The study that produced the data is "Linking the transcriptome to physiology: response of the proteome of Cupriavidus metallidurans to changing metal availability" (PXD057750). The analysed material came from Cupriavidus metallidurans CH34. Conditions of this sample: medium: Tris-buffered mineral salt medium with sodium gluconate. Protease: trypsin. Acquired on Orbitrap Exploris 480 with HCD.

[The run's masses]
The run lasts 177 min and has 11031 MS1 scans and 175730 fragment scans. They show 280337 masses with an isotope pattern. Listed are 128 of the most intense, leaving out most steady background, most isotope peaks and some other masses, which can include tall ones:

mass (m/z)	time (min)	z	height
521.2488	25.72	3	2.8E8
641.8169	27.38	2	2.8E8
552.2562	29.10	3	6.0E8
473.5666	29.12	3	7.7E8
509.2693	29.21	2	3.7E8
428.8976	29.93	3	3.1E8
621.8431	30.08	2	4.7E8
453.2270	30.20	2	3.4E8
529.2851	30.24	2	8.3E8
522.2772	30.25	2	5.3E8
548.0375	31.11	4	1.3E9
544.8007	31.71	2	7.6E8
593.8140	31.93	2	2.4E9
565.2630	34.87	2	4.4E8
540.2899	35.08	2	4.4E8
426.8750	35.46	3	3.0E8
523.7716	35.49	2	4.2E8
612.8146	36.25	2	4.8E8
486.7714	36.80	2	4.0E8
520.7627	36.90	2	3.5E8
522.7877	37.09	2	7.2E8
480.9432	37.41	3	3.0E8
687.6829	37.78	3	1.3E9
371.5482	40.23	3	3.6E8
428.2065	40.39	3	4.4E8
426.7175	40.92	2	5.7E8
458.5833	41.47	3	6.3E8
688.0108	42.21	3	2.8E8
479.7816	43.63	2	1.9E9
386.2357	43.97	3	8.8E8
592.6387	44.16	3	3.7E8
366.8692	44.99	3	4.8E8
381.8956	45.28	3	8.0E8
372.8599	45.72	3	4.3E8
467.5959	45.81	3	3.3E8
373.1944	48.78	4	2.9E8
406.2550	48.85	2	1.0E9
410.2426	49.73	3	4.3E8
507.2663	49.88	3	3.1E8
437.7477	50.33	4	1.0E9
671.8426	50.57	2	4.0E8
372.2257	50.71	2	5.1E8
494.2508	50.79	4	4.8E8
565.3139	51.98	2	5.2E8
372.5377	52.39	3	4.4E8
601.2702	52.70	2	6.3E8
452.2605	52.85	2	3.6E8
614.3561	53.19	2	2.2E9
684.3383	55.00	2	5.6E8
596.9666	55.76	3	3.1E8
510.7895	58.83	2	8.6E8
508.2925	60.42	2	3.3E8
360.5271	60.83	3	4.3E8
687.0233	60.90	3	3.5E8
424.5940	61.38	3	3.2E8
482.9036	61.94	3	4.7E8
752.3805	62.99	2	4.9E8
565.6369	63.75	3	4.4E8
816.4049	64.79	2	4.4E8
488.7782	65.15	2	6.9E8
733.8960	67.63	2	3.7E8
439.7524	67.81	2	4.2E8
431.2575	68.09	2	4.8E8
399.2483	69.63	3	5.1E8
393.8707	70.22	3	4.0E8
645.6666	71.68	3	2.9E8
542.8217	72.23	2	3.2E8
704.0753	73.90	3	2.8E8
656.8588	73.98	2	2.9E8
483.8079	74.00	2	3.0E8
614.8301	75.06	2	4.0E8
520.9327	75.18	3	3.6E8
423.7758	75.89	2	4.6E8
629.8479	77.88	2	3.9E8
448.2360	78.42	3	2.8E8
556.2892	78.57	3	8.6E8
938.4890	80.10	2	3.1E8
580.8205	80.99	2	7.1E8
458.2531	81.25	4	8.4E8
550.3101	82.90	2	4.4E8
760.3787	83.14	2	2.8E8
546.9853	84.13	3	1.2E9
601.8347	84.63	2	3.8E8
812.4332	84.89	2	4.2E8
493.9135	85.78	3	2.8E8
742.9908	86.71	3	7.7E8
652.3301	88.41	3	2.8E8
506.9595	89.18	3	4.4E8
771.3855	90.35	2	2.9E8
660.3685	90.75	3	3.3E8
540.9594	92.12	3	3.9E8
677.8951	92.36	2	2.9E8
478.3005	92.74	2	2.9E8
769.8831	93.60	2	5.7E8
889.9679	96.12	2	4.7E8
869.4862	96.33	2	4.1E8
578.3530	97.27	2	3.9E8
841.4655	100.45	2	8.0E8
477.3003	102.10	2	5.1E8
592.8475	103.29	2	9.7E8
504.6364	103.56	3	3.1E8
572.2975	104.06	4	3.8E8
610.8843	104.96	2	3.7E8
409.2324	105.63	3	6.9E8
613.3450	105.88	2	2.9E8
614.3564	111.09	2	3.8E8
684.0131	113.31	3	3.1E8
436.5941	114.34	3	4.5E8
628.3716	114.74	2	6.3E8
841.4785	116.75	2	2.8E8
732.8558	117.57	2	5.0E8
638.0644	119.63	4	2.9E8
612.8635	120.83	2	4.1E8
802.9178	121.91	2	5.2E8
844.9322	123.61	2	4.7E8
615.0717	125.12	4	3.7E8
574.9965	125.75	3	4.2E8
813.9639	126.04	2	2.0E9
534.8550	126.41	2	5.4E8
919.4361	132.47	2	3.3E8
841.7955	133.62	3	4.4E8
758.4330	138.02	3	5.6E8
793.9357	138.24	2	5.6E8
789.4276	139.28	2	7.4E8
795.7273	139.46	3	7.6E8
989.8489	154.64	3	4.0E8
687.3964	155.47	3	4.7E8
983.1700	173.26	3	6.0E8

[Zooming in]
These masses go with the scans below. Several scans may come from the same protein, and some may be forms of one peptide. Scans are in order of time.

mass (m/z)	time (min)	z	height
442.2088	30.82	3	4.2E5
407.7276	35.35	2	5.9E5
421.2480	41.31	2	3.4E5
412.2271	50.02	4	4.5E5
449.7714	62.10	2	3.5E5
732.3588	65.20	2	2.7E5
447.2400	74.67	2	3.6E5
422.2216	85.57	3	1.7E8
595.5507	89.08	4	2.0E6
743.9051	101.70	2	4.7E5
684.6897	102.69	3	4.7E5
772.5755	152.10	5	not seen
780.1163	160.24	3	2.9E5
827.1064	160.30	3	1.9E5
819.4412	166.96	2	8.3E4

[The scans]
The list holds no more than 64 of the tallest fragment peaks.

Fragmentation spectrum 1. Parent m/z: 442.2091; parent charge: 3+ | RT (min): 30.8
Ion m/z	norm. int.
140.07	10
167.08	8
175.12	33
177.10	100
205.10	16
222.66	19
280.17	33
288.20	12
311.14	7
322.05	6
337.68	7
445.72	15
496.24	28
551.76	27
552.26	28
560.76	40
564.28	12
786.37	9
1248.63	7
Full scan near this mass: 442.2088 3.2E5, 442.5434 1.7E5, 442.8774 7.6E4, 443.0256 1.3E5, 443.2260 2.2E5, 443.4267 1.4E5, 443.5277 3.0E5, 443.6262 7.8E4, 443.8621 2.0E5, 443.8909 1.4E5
Ion assignments: 175.12 is y1+ +R, 288.20 is y2+ +L, 222.66 is y3++ +R, 280.17 is y4++ +D, 337.68 is y5++ +D, 445.72 is y7++ +SE, 496.24 is y8++ +T, 560.76 is y9++ +E, 205.10 is b2+ +GF, 786.37 is y6-NH3+, 551.76 is y9-H2O++, 177.10 is a2+, 552.26 is y9-H2O++ isotope
Candidate: GFETSEDDRLR
How sure: very high
Protein: Coproporphyrinogen-III oxidase (hemN, Q1LHN0)

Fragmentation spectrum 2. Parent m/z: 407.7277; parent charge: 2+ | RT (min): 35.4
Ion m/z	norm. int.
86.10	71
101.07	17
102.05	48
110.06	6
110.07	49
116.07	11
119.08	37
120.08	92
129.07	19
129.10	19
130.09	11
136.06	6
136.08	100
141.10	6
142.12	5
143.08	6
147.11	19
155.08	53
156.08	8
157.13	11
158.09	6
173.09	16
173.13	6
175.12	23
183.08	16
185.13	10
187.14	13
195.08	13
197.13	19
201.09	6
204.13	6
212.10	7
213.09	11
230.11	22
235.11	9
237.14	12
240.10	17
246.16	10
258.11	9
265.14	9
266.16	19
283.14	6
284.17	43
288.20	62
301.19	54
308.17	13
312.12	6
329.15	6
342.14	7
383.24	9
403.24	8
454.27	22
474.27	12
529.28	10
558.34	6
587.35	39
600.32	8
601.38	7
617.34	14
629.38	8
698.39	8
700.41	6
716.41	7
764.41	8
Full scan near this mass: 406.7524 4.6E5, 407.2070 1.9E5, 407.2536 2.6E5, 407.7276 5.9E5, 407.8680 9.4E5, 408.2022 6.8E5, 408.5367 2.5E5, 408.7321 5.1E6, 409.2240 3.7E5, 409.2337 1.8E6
Ion assignments: 147.11 is y1+ +K, 204.13 is y2+ +G, 301.19 is y3+ +P, 529.28 is y5+ +PM, 265.14 is y5++, 600.32 is y6+ +A, 129.10 is y1-H2O+, 130.09 is y1-NH3+, 197.13 is b2-H2O+, 187.14 is a2+, 86.10 is L/I immonium
Candidate: LTAPMPGK
How sure: high
Protein: Acetyl-CoA carboxylase, biotin carboxylase subunit (accC, Q1LQT2)

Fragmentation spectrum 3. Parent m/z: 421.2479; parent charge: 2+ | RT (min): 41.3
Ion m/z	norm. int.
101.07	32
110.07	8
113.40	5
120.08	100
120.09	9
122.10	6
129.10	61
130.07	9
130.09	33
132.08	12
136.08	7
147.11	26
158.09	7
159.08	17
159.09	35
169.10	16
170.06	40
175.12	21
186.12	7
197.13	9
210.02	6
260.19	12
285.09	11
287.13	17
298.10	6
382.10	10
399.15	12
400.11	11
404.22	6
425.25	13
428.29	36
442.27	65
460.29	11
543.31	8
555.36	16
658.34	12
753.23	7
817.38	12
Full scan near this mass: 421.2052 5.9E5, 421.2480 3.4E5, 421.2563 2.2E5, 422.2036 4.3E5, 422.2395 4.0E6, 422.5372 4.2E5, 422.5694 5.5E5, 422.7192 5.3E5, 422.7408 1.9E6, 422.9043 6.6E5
Ion assignments: 175.12 is y1+ +R, 442.27 is y4+ +PGL, 555.36 is y5+ +L, 159.08 is b2+ +TG, 287.13 is b3+ +Q, 158.09 is y1-NH3+, 425.25 is y4-NH3+, 101.07 is Q immonium
Candidate: TGQLPGLR
How sure: moderate
Protein: Beta-lactamase class A-like protein (bla, Q1LEX5), if the peptide is right

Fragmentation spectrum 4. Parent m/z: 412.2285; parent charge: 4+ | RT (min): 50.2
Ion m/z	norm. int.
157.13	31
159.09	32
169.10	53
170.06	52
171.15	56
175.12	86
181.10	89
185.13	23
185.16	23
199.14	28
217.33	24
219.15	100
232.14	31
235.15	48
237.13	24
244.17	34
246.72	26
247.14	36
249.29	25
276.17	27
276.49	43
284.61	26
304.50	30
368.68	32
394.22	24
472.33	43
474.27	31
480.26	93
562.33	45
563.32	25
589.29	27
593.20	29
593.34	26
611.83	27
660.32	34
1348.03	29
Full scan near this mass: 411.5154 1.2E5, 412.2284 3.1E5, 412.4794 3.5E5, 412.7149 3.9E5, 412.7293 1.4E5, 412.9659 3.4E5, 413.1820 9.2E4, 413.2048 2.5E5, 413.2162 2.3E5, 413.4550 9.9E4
Ion assignments: 175.12 is y1+ +R, 276.17 is y2+ +T, 480.26 is y4+ +GF, 593.34 is y5+ +I, 611.83 is y11++, 169.10 is b2+ +AP
Candidate: APAIAHQVHGAIGFTR
How sure: high
Protein: Acyl-CoA dehydrogenase (Rmet_5358, Q1LCA9)

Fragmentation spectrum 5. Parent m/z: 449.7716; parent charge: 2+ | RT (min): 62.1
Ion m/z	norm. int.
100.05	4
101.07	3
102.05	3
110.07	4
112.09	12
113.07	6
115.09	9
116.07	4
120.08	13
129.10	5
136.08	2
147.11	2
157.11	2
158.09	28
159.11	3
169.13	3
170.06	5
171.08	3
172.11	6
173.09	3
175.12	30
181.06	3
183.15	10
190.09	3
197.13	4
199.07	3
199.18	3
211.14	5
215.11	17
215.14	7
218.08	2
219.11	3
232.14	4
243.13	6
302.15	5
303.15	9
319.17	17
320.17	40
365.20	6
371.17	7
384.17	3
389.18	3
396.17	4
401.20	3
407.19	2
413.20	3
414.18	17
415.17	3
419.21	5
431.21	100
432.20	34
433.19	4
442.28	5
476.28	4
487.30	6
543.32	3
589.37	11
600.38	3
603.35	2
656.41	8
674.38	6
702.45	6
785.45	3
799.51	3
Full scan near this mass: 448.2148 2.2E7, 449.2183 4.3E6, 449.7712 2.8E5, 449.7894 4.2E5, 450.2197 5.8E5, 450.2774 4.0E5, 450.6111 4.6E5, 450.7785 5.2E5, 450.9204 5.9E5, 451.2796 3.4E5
Ion assignments: 175.12 is y1+ +R, 232.14 is y2+ +G, 442.28 is y4+ +PL, 543.32 is y5+ +T, 656.41 is y6+ +I, 785.45 is y7+ +E, 243.13 is b2+ +IE, 157.11 is y1-H2O+, 158.09 is y1-NH3+, 215.11 is y2-NH3+, 215.14 is a2+, 102.05 is E immonium, 112.09 is R-NH3 immonium
Candidate: IEITPLGR
How sure: high
Protein: Coproporphyrinogen-III oxidase (hemN, Q1LHN0)
Apparently also in the isolation window: VPIILTSR, charge 2, m/z 449.79; its peaks: 197.13 is b2+, 476.28 is y4+, 589.37 is y5+, 702.45 is y6+, 799.51 is y7+

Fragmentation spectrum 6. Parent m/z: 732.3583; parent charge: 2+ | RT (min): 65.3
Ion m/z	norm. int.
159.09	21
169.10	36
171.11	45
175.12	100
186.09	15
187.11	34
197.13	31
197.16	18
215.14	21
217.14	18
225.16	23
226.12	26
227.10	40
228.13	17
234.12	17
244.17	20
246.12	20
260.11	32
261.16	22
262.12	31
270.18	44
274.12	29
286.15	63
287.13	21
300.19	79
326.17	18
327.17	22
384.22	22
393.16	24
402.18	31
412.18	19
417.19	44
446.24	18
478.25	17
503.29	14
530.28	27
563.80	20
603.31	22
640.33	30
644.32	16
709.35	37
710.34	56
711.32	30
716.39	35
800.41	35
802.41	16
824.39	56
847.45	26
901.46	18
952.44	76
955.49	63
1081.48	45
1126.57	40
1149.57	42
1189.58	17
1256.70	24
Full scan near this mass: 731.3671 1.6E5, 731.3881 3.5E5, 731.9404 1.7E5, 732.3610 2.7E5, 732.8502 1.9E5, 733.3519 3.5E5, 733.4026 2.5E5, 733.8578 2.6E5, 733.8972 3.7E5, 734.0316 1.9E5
Ion assignments: no ion series assigned
Candidate: unknown

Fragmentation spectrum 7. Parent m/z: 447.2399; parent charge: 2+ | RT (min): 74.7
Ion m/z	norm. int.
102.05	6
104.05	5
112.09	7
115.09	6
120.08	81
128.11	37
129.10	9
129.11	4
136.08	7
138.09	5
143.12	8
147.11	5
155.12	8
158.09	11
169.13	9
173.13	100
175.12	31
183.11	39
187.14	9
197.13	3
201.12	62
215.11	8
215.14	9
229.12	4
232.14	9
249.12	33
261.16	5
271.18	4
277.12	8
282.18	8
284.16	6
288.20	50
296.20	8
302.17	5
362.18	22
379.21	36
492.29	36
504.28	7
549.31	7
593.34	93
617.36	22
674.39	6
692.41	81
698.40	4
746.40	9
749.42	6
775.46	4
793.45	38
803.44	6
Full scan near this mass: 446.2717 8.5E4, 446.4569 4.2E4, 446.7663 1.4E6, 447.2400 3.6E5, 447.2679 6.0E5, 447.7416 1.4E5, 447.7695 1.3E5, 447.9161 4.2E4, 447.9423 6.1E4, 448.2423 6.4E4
Ion assignments: 175.12 is y1+ +R, 288.20 is y2+ +L, 504.28 is y4+ +TD, 617.36 is y5+ +L, 746.40 is y6+ +E, 277.12 is b2+ +FE, 158.09 is y1-NH3+, 271.18 is y2-NH3+, 249.12 is a2+, 102.05 is E immonium, 112.09 is R-NH3 immonium, 120.08 is F immonium, 129.11 is R immonium
Candidate: FELTDLR
How sure: high
Protein: Transcriptional regulator, LysR family (Rmet_3810, Q1LGP6)
Apparently also in the isolation window: VTVTIFGR, charge 2, m/z 446.77; its peaks: 201.12 is b2+, 232.14 is y2+, 379.21 is y3+, 492.29 is y4+, 593.34 is y5+, 692.41 is y6+, 793.45 is y7+

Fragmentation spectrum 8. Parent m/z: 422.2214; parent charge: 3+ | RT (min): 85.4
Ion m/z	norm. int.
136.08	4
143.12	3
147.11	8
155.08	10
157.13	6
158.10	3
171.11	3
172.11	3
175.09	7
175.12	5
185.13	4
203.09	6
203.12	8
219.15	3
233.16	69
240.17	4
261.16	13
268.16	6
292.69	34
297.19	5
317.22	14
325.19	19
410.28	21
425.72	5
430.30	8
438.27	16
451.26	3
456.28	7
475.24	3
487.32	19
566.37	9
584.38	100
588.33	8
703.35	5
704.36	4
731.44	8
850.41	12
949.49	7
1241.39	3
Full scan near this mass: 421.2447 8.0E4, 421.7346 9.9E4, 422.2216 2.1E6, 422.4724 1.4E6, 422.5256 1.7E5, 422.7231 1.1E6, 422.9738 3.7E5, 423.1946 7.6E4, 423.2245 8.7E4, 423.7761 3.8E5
Ion assignments: 175.12 is y1+ +R, 451.26 is y3+ +YL, 588.33 is y4+ +H, 703.35 is y5+ +D, 850.41 is y6+ +F, 425.72 is y6++, 949.49 is y7+ +V, 475.24 is y7++, 185.13 is b2+ +IA, 157.13 is a2+, 136.08 is Y immonium
Candidate: IAMVFDHYLR
How sure: high
Protein: Coproporphyrinogen-III oxidase (hemN, Q1LHN0)
Apparently also in the isolation window: IFPGLGLK, charge 2, m/z 422.77; its peaks: 147.11 is y1+, 261.16 is b2+, 317.22 is y3+, 430.30 is y4+, 487.32 is y5+, 584.38 is y6+, 731.44 is y7+

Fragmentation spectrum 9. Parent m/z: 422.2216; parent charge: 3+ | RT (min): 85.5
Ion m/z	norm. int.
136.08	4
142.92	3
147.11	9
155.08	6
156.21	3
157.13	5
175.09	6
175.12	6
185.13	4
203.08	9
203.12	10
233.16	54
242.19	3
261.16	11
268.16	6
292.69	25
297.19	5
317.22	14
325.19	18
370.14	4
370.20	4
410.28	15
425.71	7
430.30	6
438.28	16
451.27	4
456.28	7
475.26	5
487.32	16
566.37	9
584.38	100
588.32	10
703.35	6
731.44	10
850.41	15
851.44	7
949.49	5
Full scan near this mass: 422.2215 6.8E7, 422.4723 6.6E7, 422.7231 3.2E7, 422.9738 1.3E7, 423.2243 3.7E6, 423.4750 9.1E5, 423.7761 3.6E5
Same precursor as scan 8 and at about the same time. Recurring here: scan 8's b2+, y1+, y3+, y4+, y5+, y6+, y6++ and y7+.
Ion assignments: 175.12 is y1+ +R, 451.27 is y3+ +YL, 588.32 is y4+ +H, 703.35 is y5+ +D, 850.41 is y6+ +F, 425.71 is y6++, 949.49 is y7+ +V, 185.13 is b2+ +IA, 157.13 is a2+, 136.08 is Y immonium
Candidate: IAMVFDHYLR
How sure: very high
Protein: Coproporphyrinogen-III oxidase (hemN, Q1LHN0)
Apparently also in the isolation window: IFPGLGLK, charge 2, m/z 422.77; its peaks: 147.11 is y1+, 261.16 is b2+, 317.22 is y3+, 430.30 is y4+, 487.32 is y5+, 584.38 is y6+, 731.44 is y7+

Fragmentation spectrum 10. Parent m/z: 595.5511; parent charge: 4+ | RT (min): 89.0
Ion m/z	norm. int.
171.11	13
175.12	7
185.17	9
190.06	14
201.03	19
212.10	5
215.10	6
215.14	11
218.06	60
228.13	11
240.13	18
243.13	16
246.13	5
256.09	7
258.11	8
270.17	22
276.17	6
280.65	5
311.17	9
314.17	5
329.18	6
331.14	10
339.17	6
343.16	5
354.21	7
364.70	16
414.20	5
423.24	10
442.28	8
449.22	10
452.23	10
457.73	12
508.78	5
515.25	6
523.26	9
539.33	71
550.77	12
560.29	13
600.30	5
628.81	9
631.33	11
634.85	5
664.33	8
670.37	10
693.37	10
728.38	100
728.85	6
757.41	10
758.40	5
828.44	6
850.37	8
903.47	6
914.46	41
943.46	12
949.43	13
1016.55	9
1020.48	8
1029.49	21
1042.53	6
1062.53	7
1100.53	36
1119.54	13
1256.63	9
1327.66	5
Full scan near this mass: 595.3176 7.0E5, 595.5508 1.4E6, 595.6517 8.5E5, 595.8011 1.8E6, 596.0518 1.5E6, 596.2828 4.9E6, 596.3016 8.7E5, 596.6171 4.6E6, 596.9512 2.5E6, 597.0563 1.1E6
Ion assignments: no ion series assigned
Candidate: no confident match
Some peaks fit a peptide that may have been co-isolated: GC[+57.0215]LEAGVADWPAHFTR, charge 3, m/z 596.28; its peaks: 175.12 is y1+, 218.06 is b2+, 276.17 is y2+, 331.14 is b3+, 423.24 is y3+, 560.29 is y4+, 631.33 is y5+, 728.38 is y6+, 914.46 is y7+, 1029.49 is y8+, 1100.53 is y9+, 1327.66 is y12+

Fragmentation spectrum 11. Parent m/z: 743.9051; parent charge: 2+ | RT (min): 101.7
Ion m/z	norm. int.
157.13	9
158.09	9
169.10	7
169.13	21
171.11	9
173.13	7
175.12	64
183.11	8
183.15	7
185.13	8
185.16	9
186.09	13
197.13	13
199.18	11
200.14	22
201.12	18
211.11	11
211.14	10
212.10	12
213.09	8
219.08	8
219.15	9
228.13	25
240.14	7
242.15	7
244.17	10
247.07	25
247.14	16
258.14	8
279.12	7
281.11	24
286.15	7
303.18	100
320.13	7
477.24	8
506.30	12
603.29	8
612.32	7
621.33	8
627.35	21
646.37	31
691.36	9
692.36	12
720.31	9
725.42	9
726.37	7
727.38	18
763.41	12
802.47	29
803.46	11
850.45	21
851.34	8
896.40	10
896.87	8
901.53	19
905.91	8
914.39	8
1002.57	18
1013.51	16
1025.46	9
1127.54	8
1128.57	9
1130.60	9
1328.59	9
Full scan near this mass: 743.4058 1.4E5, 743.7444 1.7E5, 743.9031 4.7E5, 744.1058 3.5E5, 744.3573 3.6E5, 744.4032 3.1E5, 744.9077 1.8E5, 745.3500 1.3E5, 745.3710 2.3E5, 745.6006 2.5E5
Ion assignments: 175.12 is y1+ +R, 646.37 is y5+, 901.53 is y8+ +VGV, 1002.57 is y9+ +T, 228.13 is b2+ +NL, 158.09 is y1-NH3+, 621.33 is y11-H2O++, 211.11 is b2-NH3+, 200.14 is a2+, 240.14 is int. TVG-H2O, 258.14 is int. TVG
Candidate: NLEQTVGVPLFNR
How sure: high
Protein: Transcriptional regulator, LysR family (Rmet_3810, Q1LGP6)

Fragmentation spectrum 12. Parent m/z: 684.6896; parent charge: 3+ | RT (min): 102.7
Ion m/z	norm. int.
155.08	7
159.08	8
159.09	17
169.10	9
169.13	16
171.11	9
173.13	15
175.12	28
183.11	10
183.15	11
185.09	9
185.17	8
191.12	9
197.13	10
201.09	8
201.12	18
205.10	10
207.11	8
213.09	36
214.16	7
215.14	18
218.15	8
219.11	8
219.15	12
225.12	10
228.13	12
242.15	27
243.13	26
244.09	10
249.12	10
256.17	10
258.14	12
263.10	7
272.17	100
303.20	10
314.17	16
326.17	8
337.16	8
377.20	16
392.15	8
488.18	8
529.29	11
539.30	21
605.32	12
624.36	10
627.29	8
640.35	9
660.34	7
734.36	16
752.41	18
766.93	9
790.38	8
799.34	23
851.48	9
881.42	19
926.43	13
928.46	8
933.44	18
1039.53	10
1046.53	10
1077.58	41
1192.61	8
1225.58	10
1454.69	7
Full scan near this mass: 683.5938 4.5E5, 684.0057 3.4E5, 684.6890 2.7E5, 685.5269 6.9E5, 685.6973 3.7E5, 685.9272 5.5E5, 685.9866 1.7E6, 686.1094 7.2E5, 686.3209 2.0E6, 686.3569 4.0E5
Ion assignments: 175.12 is y1+ +R, 624.36 is y5+, 752.41 is y6+ +Q, 851.48 is y7+ +V, 1077.58 is y9+ +PE, 539.30 is y9++, 1192.61 is y10+ +D, 1454.69 is y12+ +DF, 201.12 is b2+ +IS, 183.11 is b2-H2O+, 173.13 is a2+, 258.14 is int. SLG, 326.17 is int. PEV
Candidate: ISLGVQDFDPEVQQAIHR
How sure: high
Protein: Coproporphyrinogen-III oxidase (hemN, Q1LHN0)

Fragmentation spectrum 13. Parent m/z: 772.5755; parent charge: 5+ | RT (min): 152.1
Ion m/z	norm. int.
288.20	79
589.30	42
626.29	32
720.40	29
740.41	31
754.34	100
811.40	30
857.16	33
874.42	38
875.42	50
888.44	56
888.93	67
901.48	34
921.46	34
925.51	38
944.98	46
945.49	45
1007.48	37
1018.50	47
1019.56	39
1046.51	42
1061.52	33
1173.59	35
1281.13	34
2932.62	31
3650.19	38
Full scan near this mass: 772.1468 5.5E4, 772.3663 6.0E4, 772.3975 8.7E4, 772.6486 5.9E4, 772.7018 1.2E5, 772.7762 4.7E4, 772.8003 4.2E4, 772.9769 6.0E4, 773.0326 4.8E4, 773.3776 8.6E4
Ion assignments: no ion series assigned
Candidate: unassigned

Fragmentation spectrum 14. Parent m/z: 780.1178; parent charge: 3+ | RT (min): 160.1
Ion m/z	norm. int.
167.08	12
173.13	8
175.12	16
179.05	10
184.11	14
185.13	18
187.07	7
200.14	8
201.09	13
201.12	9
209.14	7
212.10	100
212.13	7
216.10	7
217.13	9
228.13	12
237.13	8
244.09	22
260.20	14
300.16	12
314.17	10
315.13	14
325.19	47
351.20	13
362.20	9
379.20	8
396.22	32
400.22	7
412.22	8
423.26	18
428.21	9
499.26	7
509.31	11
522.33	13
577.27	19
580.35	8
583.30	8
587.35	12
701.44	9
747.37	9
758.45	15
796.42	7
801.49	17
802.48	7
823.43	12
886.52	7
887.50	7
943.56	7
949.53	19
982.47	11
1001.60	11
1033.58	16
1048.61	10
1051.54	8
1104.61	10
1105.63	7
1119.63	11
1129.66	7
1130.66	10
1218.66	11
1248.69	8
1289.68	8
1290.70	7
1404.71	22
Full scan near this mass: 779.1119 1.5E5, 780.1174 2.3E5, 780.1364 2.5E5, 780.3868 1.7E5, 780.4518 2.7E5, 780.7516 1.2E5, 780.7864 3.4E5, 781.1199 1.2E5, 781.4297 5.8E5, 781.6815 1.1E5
Ion assignments: 175.12 is y1+ +R, 587.35 is y5+, 801.49 is y7+ +TL, 1001.60 is y9+ +SL, 1129.66 is y10+ +Q, 580.35 is b7-H2O+, 796.42 is b9-NH3+, 1130.66 is y10+ isotope
Candidate: VGGTGILSQLPSVQSLTLAELVR
How sure: low
Protein: Beta-lactamase class A-like protein (bla, Q1LEX5), if the peptide is right

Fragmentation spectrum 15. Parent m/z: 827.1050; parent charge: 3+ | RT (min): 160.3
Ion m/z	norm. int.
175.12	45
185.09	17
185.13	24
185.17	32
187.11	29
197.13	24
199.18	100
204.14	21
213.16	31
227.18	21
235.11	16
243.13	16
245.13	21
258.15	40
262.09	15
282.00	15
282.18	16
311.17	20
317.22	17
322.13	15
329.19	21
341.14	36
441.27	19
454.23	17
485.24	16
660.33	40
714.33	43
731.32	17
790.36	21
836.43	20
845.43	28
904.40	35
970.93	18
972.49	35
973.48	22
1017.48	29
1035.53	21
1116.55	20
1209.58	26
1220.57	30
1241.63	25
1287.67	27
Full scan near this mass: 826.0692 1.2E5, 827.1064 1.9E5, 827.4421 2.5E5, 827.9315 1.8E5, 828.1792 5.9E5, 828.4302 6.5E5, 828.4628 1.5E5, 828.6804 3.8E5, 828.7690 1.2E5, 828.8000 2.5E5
Ion assignments: 175.12 is y1+ +R, 660.33 is y5+, 904.40 is y7+ +DE, 1017.48 is y8+ +L, 1116.55 is y9+ +V, 187.11 is b2+ +SV, 258.15 is b3+ +A, 329.19 is b4+ +A, 311.17 is b4-H2O+, 282.18 is int. PAI
Candidate: SVAAPAIAQGLVEGVVLDEPWAMR
How sure: high
Protein: Transcriptional regulator, LysR family (Rmet_3810, Q1LGP6)

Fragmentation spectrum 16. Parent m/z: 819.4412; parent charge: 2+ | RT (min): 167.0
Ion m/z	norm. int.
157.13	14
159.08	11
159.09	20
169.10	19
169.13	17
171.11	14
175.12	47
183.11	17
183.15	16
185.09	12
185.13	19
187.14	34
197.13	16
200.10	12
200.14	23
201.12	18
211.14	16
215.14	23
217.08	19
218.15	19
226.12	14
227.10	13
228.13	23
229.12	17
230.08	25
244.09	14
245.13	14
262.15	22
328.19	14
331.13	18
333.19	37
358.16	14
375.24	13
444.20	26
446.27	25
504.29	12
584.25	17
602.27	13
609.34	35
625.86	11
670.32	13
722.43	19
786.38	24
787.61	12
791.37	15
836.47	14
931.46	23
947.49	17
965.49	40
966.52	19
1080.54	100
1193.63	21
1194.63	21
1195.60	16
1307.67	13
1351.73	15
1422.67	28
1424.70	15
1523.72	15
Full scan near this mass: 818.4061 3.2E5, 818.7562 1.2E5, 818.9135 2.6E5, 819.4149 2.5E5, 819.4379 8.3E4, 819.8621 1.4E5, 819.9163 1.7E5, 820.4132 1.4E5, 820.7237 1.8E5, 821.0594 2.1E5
Ion assignments: no ion series assigned
Candidate: unassigned

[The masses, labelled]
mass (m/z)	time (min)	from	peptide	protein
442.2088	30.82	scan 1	GFETSEDDRLR	hemN
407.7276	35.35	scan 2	LTAPMPGK	accC
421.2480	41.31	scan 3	TGQLPGLR (uncertain)	bla, if the peptide is right
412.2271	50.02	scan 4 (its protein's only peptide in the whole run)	APAIAHQVHGAIGFTR	Acyl-CoA dehydrogenase (Q1LCA9) (rests on one peptide)
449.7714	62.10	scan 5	IEITPLGR	hemN
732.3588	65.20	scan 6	no label	-
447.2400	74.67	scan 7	FELTDLR	Transcriptional regulator, LysR family (Q1LGP6)
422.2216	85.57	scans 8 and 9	IAMVFDHYLR	hemN
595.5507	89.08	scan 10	no label	-
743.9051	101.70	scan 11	NLEQTVGVPLFNR	Transcriptional regulator, LysR family (Q1LGP6)
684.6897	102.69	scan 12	ISLGVQDFDPEVQQAIHR	hemN
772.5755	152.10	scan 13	no label	-
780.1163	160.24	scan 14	VGGTGILSQLPSVQSLTLAELVR (uncertain)	bla, if the peptide is right
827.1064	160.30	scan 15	SVAAPAIAQGLVEGVVLDEPWAMR	Transcriptional regulator, LysR family (Q1LGP6)
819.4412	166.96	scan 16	no label	-

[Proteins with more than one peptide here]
- Scans 1, 5, 8, 9 and 12: 4 peptides of Coproporphyrinogen-III oxidase (hemN, Q1LHN0). These scans cover residues 194-211, 387-397, 450-457 and 463-472 of its 500 residues.
- Scans 7, 11 and 15: 3 peptides of Transcriptional regulator, LysR family (Rmet_3810, Q1LGP6). These scans cover residues 72-78, 109-121 and 313-336 of its 372 residues.